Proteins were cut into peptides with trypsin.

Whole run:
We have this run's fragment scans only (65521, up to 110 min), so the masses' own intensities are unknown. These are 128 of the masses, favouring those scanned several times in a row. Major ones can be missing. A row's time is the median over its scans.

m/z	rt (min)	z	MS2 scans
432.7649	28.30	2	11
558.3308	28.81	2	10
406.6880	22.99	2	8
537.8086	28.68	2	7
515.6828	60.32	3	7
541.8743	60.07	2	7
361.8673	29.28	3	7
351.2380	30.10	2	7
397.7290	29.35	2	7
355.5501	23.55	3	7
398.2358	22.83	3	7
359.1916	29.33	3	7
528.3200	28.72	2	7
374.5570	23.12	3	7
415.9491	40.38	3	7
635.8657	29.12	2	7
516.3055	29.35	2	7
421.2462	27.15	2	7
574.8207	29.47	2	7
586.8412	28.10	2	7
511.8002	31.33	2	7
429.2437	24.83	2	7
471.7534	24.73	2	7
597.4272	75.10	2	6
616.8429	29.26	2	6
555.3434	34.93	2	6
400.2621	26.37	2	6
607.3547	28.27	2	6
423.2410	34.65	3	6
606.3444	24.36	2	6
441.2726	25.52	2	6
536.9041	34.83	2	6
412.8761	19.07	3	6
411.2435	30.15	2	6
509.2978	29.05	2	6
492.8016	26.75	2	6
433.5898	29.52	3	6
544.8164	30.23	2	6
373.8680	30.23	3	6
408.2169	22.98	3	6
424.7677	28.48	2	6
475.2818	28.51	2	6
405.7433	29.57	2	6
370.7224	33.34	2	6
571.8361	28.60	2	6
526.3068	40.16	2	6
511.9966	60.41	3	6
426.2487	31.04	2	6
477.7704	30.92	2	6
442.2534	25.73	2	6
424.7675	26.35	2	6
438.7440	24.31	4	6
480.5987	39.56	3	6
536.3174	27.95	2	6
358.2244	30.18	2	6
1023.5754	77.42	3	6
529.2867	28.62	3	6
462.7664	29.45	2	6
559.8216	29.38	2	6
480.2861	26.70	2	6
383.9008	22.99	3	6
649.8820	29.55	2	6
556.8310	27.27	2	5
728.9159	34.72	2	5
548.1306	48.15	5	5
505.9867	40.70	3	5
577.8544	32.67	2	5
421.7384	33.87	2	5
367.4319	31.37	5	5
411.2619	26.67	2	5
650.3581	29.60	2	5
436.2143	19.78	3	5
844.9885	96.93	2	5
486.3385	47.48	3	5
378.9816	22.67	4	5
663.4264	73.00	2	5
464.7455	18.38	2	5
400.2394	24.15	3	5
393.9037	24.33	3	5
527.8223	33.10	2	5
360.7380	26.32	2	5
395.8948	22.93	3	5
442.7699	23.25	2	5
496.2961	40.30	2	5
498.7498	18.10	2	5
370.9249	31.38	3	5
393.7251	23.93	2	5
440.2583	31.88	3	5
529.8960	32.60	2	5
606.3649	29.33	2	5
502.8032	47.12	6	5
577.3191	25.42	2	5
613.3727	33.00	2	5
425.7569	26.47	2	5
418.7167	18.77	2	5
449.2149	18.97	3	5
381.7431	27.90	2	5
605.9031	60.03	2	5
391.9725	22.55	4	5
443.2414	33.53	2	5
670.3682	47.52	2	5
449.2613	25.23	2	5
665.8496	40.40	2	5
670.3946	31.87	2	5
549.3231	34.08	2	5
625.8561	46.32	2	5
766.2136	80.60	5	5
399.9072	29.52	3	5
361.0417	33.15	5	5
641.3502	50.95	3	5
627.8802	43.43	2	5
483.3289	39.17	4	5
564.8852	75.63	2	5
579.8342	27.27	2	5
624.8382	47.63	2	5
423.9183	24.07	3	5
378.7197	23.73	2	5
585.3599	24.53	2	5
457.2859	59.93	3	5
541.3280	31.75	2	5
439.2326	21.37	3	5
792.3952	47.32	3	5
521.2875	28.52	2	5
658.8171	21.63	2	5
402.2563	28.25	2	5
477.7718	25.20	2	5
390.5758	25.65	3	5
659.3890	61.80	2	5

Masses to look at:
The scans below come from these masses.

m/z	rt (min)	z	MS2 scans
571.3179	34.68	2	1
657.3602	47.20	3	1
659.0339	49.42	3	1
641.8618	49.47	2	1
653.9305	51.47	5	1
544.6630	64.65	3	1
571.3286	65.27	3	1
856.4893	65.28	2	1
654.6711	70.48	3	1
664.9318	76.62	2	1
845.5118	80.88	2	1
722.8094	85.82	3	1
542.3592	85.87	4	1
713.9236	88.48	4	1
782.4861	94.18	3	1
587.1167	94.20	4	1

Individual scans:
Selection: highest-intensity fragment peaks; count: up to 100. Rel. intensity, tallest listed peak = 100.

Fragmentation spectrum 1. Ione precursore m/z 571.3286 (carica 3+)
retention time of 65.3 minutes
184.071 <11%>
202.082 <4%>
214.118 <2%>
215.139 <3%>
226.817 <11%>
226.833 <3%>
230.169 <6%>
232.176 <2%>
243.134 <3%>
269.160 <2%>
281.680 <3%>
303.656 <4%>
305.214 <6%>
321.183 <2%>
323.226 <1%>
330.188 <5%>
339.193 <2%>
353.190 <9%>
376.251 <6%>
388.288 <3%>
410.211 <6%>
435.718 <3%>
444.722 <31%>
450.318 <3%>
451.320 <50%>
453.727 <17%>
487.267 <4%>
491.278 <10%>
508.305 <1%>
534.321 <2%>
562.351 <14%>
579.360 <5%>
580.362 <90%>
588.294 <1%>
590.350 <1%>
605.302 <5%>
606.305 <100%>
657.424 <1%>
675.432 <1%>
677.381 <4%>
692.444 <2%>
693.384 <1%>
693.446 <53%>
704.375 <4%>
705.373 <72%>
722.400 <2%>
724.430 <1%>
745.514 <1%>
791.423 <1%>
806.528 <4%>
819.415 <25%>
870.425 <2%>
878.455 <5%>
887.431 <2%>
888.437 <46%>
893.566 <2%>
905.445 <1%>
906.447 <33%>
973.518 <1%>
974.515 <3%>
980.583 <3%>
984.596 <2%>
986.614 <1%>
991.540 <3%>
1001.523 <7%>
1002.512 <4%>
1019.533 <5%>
Fragment ions: 451.320 -> y1 +K[+304.2071], 580.362 -> y2 +E, 693.446 -> y3 +I, 806.528 -> y4 +L, 893.566 -> y5 +S, 376.251 -> b1 +[+304.2071]-A, 491.278 -> b2 +D, 606.305 -> b3 +D, 705.373 -> b4 +V, 819.415 -> b5 +N, 906.447 -> b6 +S, 1019.533 -> b7 +L, 562.351 -> y2-H2O, 281.680 -> y2-H2O++, 675.432 -> y3-H2O, 588.294 -> b3-H2O, 888.437 -> b6-H2O, 1001.523 -> b7-H2O, 1002.512 -> b7-NH3, 677.381 -> a4, 791.423 -> a5, 878.455 -> a6, 991.540 -> a7, 184.071 -> int. NS-H2O, 202.082 -> int. NS, 214.118 -> int. VN, 215.139 -> int. IE-CO, 243.134 -> int. IE, 305.214 -> tag ion
Proposed peptide: [+304.2071]-ADDVNSLIEK[+304.2071]
Match confidence: very strong

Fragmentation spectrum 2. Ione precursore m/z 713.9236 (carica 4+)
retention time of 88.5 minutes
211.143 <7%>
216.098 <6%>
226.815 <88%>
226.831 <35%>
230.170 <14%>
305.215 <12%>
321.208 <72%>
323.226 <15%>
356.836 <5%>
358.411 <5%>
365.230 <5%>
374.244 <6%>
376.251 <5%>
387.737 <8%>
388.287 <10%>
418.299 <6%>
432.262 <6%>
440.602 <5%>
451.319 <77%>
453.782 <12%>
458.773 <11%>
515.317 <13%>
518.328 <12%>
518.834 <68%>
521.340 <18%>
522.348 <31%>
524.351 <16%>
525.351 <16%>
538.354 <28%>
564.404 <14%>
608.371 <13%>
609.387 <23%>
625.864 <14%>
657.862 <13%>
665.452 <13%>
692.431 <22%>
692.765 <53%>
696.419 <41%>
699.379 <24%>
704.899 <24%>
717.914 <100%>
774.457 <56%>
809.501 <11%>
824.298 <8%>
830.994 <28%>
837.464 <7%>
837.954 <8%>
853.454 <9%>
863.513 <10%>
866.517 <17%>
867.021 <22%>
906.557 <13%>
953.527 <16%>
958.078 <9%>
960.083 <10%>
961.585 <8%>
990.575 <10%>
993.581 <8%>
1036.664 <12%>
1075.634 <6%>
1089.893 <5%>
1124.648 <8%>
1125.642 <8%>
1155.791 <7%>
Fragment ions: 451.319 -> y1 +K[+304.2071], 538.354 -> y2 +S, 609.387 -> y3 +A, 696.419 -> y4 +S, 809.501 -> y5 +I, 906.557 -> y6 +P, 453.782 -> y6++, 993.581 -> y7 +S, 1036.664 -> b4, 518.834 -> b4++, 717.914 -> b7++ +PWD, 774.457 -> b8++ +L, 830.994 -> b9++ +L, 866.517 -> b10++ +A, 305.215 -> tag ion, 867.021 -> b10++ 13C
Proposed peptide: [+304.2071]-K[+304.2071]ALDPWDLLAQSPISASK[+304.2071]
Match confidence: very strong

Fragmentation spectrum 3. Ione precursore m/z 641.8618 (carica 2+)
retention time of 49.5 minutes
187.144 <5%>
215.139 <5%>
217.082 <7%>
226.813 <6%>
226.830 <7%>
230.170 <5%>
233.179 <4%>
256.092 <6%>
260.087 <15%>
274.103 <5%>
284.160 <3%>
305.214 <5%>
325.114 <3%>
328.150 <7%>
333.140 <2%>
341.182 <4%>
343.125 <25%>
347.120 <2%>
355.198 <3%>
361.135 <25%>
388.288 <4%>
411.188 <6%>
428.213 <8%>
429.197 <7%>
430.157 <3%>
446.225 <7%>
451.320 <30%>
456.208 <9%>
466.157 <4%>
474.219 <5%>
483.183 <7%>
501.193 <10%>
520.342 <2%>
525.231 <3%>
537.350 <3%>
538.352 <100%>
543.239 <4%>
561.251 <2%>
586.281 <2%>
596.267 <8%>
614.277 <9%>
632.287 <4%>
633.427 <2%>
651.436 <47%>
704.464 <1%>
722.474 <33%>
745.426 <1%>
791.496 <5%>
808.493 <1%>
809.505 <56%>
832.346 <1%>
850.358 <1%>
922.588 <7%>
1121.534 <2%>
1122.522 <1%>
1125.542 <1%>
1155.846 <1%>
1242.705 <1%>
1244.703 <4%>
Fragment ions: 451.320 -> y1 +K[+304.2071], 538.352 -> y2 +S, 651.436 -> y3 +I, 722.474 -> y4 +A, 809.505 -> y5 +S, 922.588 -> y6 +L, 260.087 -> b3 +SGD, 361.135 -> b4 +T, 474.219 -> b5 +L, 561.251 -> b6 +S, 632.287 -> b7 +A, 520.342 -> y2-H2O, 633.427 -> y3-H2O, 704.464 -> y4-H2O, 791.496 -> y5-H2O, 343.125 -> b4-H2O, 456.208 -> b5-H2O, 543.239 -> b6-H2O, 614.277 -> b7-H2O, 333.140 -> a4, 446.225 -> a5, 187.144 -> int. TL-CO, 215.139 -> int. TL, 217.082 -> int. DT, 256.092 -> int. GDT-H2O, 274.103 -> int. GDT, 305.214 -> tag ion
Proposed peptide: SGDTLSAISK[+304.2071]
Match confidence: very strong

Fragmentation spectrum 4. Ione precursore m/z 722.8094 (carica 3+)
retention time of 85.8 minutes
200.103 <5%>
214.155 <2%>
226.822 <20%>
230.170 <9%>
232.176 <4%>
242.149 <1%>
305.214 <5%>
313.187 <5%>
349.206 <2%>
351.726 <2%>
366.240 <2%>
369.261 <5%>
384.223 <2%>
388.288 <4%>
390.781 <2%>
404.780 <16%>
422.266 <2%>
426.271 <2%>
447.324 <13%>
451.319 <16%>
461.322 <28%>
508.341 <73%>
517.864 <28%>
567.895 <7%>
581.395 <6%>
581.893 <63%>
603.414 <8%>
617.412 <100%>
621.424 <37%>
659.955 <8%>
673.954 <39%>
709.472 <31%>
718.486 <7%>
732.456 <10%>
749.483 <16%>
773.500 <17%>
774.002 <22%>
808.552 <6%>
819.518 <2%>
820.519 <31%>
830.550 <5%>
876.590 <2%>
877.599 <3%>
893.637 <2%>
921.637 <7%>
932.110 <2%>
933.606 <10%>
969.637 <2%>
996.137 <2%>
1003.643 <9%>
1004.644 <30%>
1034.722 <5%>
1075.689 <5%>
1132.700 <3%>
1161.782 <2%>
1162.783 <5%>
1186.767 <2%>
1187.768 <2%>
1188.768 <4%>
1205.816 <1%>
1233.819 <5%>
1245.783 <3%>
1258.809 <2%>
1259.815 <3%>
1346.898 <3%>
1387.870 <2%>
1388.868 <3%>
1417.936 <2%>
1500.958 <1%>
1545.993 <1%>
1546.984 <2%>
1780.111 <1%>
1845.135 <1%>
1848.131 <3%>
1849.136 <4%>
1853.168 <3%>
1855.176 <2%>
Fragment ions: 451.319 -> y1 +K[+304.2071], 508.341 -> y2 +G, 621.424 -> y3 +I, 749.483 -> y4 +Q, 820.519 -> y5 +A, 933.606 -> y6 +I, 1004.644 -> y7 +A, 1132.700 -> y8 +Q, 1245.783 -> y9 +L, 369.261 -> b1++ +[+304.2071]-K[+304.2071], 808.552 -> b2 +A, 404.780 -> b2++, 921.637 -> b3 +I, 461.322 -> b3++, 1034.722 -> b4 +L, 517.864 -> b4++, 1162.783 -> b5 +Q, 581.893 -> b5++, 1233.819 -> b6 +A, 617.412 -> b6++, 1346.898 -> b7 +I, 673.954 -> b7++, 1417.936 -> b8 +A, 709.472 -> b8++, 1545.993 -> b9 +Q, 773.500 -> b9++, 603.414 -> y3-H2O, 732.456 -> y4-NH3, 893.637 -> a3, 1205.816 -> a6, 200.103 -> int. QA, 214.155 -> int. LQ-CO, 242.149 -> int. LQ, 313.187 -> int. LQA, 384.223 -> int. QAIA, 426.271 -> int. AILQ, 305.214 -> tag ion, 774.002 -> b9++ 13C, 1546.984 -> b9 13C
Proposed peptide: [+304.2071]-K[+304.2071]AILQAIAQIGK[+304.2071]
Match confidence: very strong

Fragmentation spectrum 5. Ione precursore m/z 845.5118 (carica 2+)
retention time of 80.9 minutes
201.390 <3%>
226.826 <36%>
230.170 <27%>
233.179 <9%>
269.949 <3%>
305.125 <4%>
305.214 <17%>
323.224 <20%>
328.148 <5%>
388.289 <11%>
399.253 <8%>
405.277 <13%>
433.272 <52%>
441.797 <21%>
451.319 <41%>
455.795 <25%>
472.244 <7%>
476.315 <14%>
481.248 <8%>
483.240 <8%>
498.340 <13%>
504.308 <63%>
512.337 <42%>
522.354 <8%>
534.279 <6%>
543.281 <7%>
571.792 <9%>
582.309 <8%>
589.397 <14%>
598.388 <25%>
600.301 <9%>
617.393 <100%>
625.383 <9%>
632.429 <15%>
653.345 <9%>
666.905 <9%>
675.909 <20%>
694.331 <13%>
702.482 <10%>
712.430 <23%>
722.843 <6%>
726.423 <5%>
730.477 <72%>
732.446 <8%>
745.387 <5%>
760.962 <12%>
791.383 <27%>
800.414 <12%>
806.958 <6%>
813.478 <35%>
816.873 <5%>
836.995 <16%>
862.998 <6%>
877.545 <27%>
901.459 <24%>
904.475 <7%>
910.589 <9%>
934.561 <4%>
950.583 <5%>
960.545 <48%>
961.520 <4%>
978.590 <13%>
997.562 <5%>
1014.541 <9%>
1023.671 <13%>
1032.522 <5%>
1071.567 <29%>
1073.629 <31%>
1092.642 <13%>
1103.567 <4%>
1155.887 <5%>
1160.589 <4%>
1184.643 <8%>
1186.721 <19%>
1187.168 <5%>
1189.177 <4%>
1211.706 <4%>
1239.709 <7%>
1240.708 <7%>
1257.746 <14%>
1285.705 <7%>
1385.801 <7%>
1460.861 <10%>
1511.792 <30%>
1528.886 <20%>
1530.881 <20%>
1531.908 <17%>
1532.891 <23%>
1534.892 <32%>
Fragment ions: 451.319 -> y1 +K[+304.2071], 598.388 -> y2 +F, 712.430 -> y3 +N, 813.478 -> y4 +T, 960.545 -> y5 +F, 1073.629 -> y6 +I, 1186.721 -> y7 +I, 1257.746 -> y8 +A, 433.272 -> b1 +[+304.2071]-Q, 504.308 -> b2 +A, 617.393 -> b3 +I, 730.477 -> b4 +I, 877.545 -> b5 +F, 978.590 -> b6 +T, 1092.642 -> b7 +N, 1239.709 -> b8 +F, 405.277 -> a1, 476.315 -> a2, 589.397 -> a3, 702.482 -> a4, 1211.706 -> a8, 836.995 -> precursor-NH3++, 305.214 -> tag ion, 1240.708 -> b8 13C
Proposed peptide: [+304.2071]-QAIIFTNFK[+304.2071]
Match confidence: very strong

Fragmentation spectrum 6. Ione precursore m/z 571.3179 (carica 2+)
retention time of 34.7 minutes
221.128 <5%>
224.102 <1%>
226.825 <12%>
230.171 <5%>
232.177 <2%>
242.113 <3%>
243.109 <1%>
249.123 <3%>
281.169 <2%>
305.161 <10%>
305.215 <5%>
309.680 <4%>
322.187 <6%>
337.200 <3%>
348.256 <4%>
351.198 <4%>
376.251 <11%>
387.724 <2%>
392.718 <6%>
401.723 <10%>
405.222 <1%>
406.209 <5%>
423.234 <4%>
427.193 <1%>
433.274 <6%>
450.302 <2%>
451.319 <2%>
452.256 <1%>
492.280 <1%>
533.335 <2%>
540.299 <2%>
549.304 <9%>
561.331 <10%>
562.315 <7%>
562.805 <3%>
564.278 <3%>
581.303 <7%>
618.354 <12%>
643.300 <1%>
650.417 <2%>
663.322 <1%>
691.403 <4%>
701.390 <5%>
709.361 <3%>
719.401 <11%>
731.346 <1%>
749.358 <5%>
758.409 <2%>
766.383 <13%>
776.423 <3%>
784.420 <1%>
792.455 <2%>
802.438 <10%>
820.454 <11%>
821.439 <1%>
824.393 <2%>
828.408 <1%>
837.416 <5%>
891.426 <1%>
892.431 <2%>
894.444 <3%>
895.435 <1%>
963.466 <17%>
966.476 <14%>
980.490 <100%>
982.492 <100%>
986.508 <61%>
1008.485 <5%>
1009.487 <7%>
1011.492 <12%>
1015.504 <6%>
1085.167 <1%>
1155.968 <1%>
Fragment ions: 322.187 -> y2 +FR, 423.234 -> y3 +T, 581.303 -> y5 +GT, 709.361 -> y6 +Q, 766.383 -> y7 +G, 376.251 -> b1 +[+304.2071]-A, 433.274 -> b2 +G, 561.331 -> b3 +Q, 618.354 -> b4 +G, 719.401 -> b5 +T, 820.454 -> b6 +T, 305.161 -> y2-NH3, 405.222 -> y3-H2O, 406.209 -> y3-NH3, 564.278 -> y5-NH3, 749.358 -> y7-NH3, 701.390 -> b5-H2O, 802.438 -> b6-H2O, 348.256 -> a1, 533.335 -> a3, 691.403 -> a5, 792.455 -> a6, 562.315 -> precursor-H2O++, 562.805 -> precursor-NH3++, 243.109 -> int. GQG, 305.215 -> tag ion
Proposed peptide: [+304.2071]-AGQGTTFR
Match confidence: very strong

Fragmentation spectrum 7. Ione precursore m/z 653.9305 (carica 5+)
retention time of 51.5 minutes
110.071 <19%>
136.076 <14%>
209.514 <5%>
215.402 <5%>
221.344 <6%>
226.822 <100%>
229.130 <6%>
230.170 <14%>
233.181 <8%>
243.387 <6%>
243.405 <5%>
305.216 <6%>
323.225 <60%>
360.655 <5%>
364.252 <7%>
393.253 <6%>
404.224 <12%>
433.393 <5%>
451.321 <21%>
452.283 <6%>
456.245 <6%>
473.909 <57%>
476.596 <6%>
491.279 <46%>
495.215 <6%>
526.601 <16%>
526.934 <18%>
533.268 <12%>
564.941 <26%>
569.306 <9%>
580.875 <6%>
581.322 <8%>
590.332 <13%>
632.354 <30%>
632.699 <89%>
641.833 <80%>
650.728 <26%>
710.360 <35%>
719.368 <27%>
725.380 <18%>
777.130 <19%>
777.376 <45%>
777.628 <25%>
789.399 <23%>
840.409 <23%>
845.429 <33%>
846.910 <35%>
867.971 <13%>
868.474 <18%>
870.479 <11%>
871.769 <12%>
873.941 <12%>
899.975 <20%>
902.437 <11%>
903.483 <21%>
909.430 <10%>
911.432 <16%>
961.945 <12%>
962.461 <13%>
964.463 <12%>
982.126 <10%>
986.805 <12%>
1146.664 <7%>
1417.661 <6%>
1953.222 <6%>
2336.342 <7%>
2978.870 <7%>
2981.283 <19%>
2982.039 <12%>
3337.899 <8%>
Fragment ions: no ion series assigned
Proposed peptide: no peptide assigned

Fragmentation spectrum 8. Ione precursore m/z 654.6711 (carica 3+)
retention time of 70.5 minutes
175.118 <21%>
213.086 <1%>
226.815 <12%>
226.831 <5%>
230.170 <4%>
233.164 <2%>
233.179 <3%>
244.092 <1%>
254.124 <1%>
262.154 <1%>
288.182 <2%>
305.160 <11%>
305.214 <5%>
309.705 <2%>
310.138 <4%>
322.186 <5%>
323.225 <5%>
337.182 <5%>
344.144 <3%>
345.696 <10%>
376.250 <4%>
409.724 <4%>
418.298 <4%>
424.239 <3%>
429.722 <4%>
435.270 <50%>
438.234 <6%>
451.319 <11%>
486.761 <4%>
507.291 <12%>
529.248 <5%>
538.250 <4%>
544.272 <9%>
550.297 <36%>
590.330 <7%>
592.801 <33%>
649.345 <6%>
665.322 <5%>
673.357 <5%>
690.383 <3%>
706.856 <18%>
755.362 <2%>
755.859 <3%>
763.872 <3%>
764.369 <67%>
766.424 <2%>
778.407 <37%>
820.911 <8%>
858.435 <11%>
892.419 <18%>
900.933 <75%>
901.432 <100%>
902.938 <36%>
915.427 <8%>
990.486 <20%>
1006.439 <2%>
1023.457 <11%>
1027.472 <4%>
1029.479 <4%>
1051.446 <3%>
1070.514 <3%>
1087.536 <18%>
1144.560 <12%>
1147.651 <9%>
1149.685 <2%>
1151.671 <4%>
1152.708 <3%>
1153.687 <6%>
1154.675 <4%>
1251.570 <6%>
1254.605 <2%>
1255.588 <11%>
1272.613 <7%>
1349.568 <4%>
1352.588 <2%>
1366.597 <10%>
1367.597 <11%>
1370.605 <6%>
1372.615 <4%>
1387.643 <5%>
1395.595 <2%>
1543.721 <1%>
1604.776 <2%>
Fragment ions: 175.118 -> y1 +R, 322.186 -> y2 +F, 435.270 -> y3 +I, 550.297 -> y4 +D, 665.322 -> y5 +D, 778.407 -> y6 +L, 990.486 -> y8 +PD, 1087.536 -> y9 +P, 544.272 -> y9++, 1144.560 -> y10 +G, 1272.613 -> y11 +Q, 1387.643 -> y12 +D, 288.182 -> b3++ +[+304.2071]-GGR, 690.383 -> b4 +D, 345.696 -> b4++, 409.724 -> b5++ +Q, 438.234 -> b6++ +G, 486.761 -> b7++ +P, 592.801 -> b9++ +PD, 649.345 -> b10++ +L, 706.856 -> b11++ +D, 764.369 -> b12++ +D, 820.911 -> b13++ +I, 305.160 -> y2-NH3, 1070.514 -> y9-NH3, 1254.605 -> y11-H2O, 1255.588 -> y11-NH3, 673.357 -> b4-NH3, 337.182 -> b4-NH3++, 858.435 -> b6-NH3, 429.722 -> b6-NH3++, 755.362 -> b12-H2O++, 755.859 -> b12-NH3++, 213.086 -> int. PD, 244.092 -> int. DQ, 310.138 -> int. PPD, 344.144 -> int. DLD, 538.250 -> int. PPDLD, 305.214 -> tag ion
Proposed peptide: [+304.2071]-GGRDQGPPDLDDIFR
Match confidence: very strong

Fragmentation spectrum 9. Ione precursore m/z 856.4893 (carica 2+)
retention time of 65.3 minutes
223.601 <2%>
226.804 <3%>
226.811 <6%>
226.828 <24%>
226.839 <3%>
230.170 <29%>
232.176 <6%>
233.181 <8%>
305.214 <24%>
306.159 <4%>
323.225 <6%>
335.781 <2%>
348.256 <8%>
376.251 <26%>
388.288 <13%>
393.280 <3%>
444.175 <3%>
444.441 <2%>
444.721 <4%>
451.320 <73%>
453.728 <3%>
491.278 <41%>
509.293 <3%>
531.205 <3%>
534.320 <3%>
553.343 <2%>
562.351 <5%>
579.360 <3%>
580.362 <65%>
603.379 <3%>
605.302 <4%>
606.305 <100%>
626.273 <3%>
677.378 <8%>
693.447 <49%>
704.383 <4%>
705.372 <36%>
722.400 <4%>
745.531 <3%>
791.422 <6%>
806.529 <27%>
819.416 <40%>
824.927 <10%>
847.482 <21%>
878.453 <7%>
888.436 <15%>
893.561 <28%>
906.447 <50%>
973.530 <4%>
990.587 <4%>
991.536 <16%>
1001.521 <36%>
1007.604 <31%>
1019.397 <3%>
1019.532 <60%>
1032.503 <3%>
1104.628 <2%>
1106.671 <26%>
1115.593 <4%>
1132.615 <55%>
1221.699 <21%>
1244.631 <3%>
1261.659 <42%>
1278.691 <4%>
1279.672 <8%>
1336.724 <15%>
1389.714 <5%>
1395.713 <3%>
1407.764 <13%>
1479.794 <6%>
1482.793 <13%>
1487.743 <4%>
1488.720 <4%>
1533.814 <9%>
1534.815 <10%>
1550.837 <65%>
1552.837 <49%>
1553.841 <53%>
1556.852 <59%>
Same neutral mass as scan 1, in a different charge state and at about the same time. Shared peaks include scan 1's b5, b6, b7, y1, y2, y3, y4 and y5.
Fragment ions: 451.320 -> y1 +K[+304.2071], 580.362 -> y2 +E, 693.447 -> y3 +I, 806.529 -> y4 +L, 893.561 -> y5 +S, 1007.604 -> y6 +N, 1106.671 -> y7 +V, 1221.699 -> y8 +D, 1336.724 -> y9 +D, 376.251 -> b1 +[+304.2071]-A, 491.278 -> b2 +D, 606.305 -> b3 +D, 705.372 -> b4 +V, 819.416 -> b5 +N, 906.447 -> b6 +S, 1019.532 -> b7 +L, 1132.615 -> b8 +I, 1261.659 -> b9 +E, 562.351 -> y2-H2O, 990.587 -> y6-NH3, 888.436 -> b6-H2O, 1001.521 -> b7-H2O, 1115.593 -> b8-NH3, 1244.631 -> b9-NH3, 348.256 -> a1, 677.378 -> a4, 791.422 -> a5, 878.453 -> a6, 991.536 -> a7, 847.482 -> precursor-H2O++, 444.175 -> int. DDVN, 305.214 -> tag ion
Proposed peptide: [+304.2071]-ADDVNSLIEK[+304.2071]
Match confidence: very strong

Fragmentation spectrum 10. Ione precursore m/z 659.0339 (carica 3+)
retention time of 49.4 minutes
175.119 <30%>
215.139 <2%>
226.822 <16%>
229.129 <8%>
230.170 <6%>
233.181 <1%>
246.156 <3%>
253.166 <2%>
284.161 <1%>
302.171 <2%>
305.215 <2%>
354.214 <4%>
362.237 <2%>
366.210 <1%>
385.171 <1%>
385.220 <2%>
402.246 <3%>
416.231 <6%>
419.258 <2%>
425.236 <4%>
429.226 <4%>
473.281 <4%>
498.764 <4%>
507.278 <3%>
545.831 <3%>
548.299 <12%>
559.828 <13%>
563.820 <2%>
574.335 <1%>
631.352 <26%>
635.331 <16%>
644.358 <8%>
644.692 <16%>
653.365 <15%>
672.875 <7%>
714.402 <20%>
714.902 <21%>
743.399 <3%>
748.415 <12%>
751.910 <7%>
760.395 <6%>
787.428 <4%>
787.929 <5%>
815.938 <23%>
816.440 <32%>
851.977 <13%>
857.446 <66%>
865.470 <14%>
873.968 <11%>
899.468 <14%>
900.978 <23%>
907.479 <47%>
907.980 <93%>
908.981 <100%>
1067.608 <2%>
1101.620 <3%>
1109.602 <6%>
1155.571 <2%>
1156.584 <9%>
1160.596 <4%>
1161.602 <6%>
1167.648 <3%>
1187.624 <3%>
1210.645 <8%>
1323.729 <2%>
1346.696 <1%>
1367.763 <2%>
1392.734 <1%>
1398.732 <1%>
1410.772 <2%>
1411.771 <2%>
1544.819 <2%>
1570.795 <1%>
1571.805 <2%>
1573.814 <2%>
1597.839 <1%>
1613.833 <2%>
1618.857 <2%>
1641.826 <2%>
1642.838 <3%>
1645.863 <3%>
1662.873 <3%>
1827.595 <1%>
Fragment ions: 175.119 -> y1 +R, 246.156 -> y2 +A, 402.246 -> y4 +GV, 473.281 -> y5 +A, 574.335 -> y6 +T, 631.352 -> y7 +G, 760.395 -> y8 +E, 857.446 -> y9 +P, 429.226 -> y9++, 507.278 -> y10++ +R, 563.820 -> y11++ +L, 714.402 -> y14++ +SLT, 362.237 -> b1 +[+304.2071]-G, 419.258 -> b2 +G, 548.299 -> b3 +E, 635.331 -> b4 +S, 748.415 -> b5 +L, 559.828 -> b8++ +TLR, 672.875 -> b10++ +PE, 751.910 -> b12++ +GT, 787.428 -> b13++ +A, 815.938 -> b14++ +G, 865.470 -> b15++ +V, 229.129 -> y2-NH3, 385.220 -> y4-NH3, 498.764 -> y10-NH3++, 1109.602 -> y11-NH3, 1210.645 -> y12-NH3, 1323.729 -> y13-NH3, 1410.772 -> y14-NH3, 1101.620 -> b8-NH3, 743.399 -> b12-NH3++, 653.365 -> precursor-NH3+++, 215.139 -> int. LT, 284.161 -> int. SLT-H2O, 302.171 -> int. SLT, 385.171 -> int. PEGT, 305.215 -> tag ion, 714.902 -> y14++ 13C, 787.929 -> b13++ 13C, 816.440 -> b14++ 13C, 1411.771 -> y14-NH3 13C
Proposed peptide: [+304.2071]-GGESLTLRPEGTAGVAR
Match confidence: very strong

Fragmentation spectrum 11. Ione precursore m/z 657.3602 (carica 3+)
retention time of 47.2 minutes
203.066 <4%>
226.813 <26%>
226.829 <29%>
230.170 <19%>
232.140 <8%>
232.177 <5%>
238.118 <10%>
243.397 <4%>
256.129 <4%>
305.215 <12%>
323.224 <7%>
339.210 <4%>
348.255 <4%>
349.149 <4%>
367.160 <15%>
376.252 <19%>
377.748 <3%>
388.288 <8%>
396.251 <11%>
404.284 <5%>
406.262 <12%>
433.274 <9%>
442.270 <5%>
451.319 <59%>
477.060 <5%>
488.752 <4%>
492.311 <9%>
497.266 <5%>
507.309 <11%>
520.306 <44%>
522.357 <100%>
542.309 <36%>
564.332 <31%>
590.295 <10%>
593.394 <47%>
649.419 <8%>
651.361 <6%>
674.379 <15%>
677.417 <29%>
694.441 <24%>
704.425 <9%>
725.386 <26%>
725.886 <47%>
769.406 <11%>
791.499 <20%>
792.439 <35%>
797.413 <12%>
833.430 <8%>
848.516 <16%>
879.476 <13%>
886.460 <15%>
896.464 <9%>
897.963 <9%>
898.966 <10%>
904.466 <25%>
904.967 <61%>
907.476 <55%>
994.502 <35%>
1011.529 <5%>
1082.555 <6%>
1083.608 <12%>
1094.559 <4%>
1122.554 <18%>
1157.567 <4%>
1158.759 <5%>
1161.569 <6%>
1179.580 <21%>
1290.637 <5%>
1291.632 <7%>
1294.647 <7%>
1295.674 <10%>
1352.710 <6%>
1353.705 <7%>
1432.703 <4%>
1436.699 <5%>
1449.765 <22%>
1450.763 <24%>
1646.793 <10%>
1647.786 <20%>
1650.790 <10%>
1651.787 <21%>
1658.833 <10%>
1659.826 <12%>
Fragment ions: 451.319 -> y1 +K[+304.2071], 522.357 -> y2 +A, 593.394 -> y3 +A, 694.441 -> y4 +T, 791.499 -> y5 +P, 396.251 -> y5++, 848.516 -> y6 +G, 406.262 -> b1 +[+304.2071]-T, 507.309 -> b2 +T, 564.332 -> b3 +G, 677.417 -> b4 +L, 792.439 -> b5 +D, 879.476 -> b6 +S, 994.502 -> b7 +D, 1122.554 -> b8 +Q, 1179.580 -> b9 +G, 339.210 -> y4-NH3++, 1161.569 -> b9-H2O, 649.419 -> a4, 1094.559 -> a8, 651.361 -> precursor-H2O+++, 238.118 -> int. GPT-H2O, 256.129 -> int. GPT, 305.215 -> tag ion
Proposed peptide: [+304.2071]-TTGLDSDQGPTAAK[+304.2071]
Match confidence: very strong

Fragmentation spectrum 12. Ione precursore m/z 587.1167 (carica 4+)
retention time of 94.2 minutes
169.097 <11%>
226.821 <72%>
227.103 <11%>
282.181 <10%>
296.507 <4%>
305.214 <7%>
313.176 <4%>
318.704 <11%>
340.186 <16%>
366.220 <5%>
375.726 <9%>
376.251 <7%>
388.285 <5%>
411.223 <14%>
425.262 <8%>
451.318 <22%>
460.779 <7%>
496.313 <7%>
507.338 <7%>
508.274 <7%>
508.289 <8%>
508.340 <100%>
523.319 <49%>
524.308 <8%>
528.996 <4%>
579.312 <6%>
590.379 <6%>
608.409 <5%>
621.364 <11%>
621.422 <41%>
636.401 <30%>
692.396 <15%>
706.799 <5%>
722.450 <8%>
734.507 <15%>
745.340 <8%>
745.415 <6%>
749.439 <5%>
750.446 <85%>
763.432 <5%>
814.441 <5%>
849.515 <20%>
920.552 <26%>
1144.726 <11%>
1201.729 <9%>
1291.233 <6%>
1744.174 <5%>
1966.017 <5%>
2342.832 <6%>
Fragment ions: 451.318 -> y1 +K[+304.2071], 508.340 -> y2 +G, 621.422 -> y3 +L, 734.507 -> y4 +I, 1144.726 -> y8, 376.251 -> b1 +[+304.2071]-A, 523.319 -> b2 +F, 636.401 -> b3 +I, 750.446 -> b4 +N, 849.515 -> b5 +V, 920.552 -> b6 +A, 1201.729 -> b9 +PAL, 608.409 -> a3, 722.450 -> a4, 169.097 -> int. AP, 227.103 -> int. PE, 282.181 -> int. PAL, 340.186 -> int. LPE, 411.223 -> int. ALPE, 508.274 -> int. PALPE, 524.308 -> int. PELAI, 621.364 -> int. PALPEL, 305.214 -> tag ion
Proposed peptide: [+304.2071]-AFINVAPALPELAILGK[+304.2071]
Match confidence: very strong

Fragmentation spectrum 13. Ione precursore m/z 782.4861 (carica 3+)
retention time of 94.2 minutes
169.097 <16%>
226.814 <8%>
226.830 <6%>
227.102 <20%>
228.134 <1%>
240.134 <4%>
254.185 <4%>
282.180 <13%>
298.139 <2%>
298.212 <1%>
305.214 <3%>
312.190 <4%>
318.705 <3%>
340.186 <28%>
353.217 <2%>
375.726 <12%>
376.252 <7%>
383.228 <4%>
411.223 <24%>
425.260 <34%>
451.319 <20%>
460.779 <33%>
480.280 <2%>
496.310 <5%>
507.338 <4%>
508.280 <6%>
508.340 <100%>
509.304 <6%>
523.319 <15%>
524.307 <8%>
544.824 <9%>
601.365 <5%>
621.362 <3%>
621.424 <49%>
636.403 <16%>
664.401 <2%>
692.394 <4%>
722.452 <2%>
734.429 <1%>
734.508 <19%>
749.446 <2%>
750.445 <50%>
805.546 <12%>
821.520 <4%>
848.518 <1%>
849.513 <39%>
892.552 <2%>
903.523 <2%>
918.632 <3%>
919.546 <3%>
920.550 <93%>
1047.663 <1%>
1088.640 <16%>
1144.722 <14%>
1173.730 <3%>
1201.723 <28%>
Same neutral mass as scan 12, in a different charge state and at about the same time. Recurring here: scan 12's b5, b6, b9, y1, y2, y3, y4 and y8.
Fragment ions: 451.319 -> y1 +K[+304.2071], 508.340 -> y2 +G, 621.424 -> y3 +L, 734.508 -> y4 +I, 805.546 -> y5 +A, 918.632 -> y6 +L, 1047.663 -> y7 +E, 1144.722 -> y8 +P, 376.252 -> b1 +[+304.2071]-A, 523.319 -> b2 +F, 636.403 -> b3 +I, 750.445 -> b4 +N, 849.513 -> b5 +V, 920.550 -> b6 +A, 1088.640 -> b8 +PA, 1201.723 -> b9 +L, 903.523 -> b6-NH3, 722.452 -> a4, 821.520 -> a5, 892.552 -> a6, 1173.730 -> a9, 169.097 -> int. AP, 227.102 -> int. PE, 228.134 -> int. IN, 240.134 -> int. APA, 282.180 -> int. PAL, 298.212 -> int. LAI, 340.186 -> int. LPE, 353.217 -> int. APAL, 411.223 -> int. ALPE, 524.307 -> int. PELAI, 621.362 -> int. PALPEL, 305.214 -> tag ion
Proposed peptide: [+304.2071]-AFINVAPALPELAILGK[+304.2071]
Match confidence: very strong

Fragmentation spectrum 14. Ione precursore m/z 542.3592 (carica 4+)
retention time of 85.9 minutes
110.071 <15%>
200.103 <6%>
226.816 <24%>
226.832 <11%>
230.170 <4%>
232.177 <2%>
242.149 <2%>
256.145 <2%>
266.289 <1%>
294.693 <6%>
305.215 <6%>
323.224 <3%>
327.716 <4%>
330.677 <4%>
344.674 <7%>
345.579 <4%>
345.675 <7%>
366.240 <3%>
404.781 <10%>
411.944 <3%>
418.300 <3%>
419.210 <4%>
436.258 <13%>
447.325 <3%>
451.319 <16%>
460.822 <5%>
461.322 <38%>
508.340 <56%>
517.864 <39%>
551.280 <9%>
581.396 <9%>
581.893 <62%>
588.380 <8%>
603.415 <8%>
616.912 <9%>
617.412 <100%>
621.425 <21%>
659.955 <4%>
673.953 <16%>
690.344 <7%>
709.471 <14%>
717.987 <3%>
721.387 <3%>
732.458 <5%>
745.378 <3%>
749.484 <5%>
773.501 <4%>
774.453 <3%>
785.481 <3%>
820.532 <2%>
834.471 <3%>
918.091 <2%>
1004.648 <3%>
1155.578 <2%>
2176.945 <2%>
Same neutral mass as scan 4, at another charge and at about the same time. Recurring here: that scan's b7++, b8++, b9++, y1, y2, y3, y4 and y7.
Fragment ions: 451.319 -> y1 +K[+304.2071], 508.340 -> y2 +G, 621.425 -> y3 +I, 749.484 -> y4 +Q, 1004.648 -> y7 +AIA, 404.781 -> b2++ +[+304.2071]-K[+304.2071]A, 461.322 -> b3++ +I, 517.864 -> b4++ +L, 581.893 -> b5++ +Q, 617.412 -> b6++ +A, 673.953 -> b7++ +I, 709.471 -> b8++ +A, 773.501 -> b9++ +Q, 603.415 -> y3-H2O, 732.458 -> y4-NH3, 200.103 -> int. QA, 242.149 -> int. LQ, 305.215 -> tag ion
Proposed peptide: [+304.2071]-K[+304.2071]AILQAIAQIGK[+304.2071]
Match confidence: very strong

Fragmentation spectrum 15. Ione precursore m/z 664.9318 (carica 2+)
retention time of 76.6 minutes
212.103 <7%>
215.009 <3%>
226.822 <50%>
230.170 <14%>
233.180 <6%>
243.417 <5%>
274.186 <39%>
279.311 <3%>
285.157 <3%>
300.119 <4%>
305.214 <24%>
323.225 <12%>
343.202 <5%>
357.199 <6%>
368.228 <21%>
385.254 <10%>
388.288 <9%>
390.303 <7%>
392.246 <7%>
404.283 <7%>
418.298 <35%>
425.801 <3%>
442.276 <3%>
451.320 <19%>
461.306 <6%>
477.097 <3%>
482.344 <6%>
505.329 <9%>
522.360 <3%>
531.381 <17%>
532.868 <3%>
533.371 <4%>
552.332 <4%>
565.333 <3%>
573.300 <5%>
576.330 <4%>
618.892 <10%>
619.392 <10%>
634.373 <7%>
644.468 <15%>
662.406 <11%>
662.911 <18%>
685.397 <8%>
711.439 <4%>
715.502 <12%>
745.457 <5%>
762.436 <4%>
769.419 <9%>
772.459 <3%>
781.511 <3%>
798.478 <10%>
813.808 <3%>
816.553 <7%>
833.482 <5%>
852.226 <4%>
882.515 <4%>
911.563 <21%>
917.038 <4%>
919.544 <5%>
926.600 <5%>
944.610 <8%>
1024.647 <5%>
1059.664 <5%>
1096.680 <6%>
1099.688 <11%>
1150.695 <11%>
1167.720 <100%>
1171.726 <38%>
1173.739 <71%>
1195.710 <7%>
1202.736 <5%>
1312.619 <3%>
Fragment ions: 385.254 -> y3 +PLR, 685.397 -> y6 +ATQ, 343.202 -> y6++, 798.478 -> y7 +L, 911.563 -> y8 +L, 418.298 -> b1 +[+304.2071]-L, 531.381 -> b2 +L, 644.468 -> b3 +L, 715.502 -> b4 +A, 816.553 -> b5 +T, 944.610 -> b6 +Q, 368.228 -> y3-NH3, 926.600 -> b6-H2O, 1024.647 -> b7-NH3, 390.303 -> a1, 305.214 -> tag ion
Proposed peptide: [+304.2071]-LLLATQPLR
Match confidence: very strong

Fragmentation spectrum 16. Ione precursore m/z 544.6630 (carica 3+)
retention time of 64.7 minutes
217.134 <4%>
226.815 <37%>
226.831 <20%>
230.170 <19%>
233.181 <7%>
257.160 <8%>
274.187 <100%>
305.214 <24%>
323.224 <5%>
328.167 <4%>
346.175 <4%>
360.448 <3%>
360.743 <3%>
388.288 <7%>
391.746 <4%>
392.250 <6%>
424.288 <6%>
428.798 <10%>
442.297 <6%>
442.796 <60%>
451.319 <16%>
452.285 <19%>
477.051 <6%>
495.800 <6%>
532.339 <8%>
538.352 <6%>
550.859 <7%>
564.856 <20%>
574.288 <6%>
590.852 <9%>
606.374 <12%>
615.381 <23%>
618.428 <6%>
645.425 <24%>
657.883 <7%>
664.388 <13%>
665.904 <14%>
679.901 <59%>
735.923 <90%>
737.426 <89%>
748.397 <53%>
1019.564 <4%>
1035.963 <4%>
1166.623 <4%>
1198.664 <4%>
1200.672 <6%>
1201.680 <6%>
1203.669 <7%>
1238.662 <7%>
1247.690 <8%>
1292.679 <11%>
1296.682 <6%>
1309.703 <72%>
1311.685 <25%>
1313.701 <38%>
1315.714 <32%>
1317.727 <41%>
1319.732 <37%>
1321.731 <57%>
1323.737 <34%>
Fragment ions: 274.187 -> y2 +VR, 748.397 -> y6, 590.852 -> y7++ +K[+304.2071], 452.285 -> b1 +[+304.2071]-F, 442.796 -> b2++ +K[+304.2071], 564.856 -> b4++ +PF, 615.381 -> b5++ +T, 679.901 -> b6++ +E, 257.160 -> y2-NH3, 606.374 -> b5-H2O++, 424.288 -> a1, 328.167 -> int. PFT-H2O, 346.175 -> int. PFT, 574.288 -> int. PFTEV, 305.214 -> tag ion
Proposed peptide: [+304.2071]-FK[+304.2071]PFTEVR
Match confidence: moderate

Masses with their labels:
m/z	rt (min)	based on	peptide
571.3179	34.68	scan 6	[+304.2071]-AGQGTTFR
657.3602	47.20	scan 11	[+304.2071]-TTGLDSDQGPTAAK[+304.2071]
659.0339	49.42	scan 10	[+304.2071]-GGESLTLRPEGTAGVAR
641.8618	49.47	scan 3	SGDTLSAISK[+304.2071]
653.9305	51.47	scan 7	not assigned
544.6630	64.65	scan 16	[+304.2071]-FK[+304.2071]PFTEVR (uncertain)
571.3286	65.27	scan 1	[+304.2071]-ADDVNSLIEK[+304.2071]
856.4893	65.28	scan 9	[+304.2071]-ADDVNSLIEK[+304.2071]
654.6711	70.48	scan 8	[+304.2071]-GGRDQGPPDLDDIFR
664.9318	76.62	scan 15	[+304.2071]-LLLATQPLR
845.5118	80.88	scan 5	[+304.2071]-QAIIFTNFK[+304.2071]
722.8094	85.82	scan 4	[+304.2071]-K[+304.2071]AILQAIAQIGK[+304.2071]
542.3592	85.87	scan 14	[+304.2071]-K[+304.2071]AILQAIAQIGK[+304.2071]
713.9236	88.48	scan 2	[+304.2071]-K[+304.2071]ALDPWDLLAQSPISASK[+304.2071]
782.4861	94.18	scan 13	[+304.2071]-AFINVAPALPELAILGK[+304.2071]
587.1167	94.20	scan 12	[+304.2071]-AFINVAPALPELAILGK[+304.2071]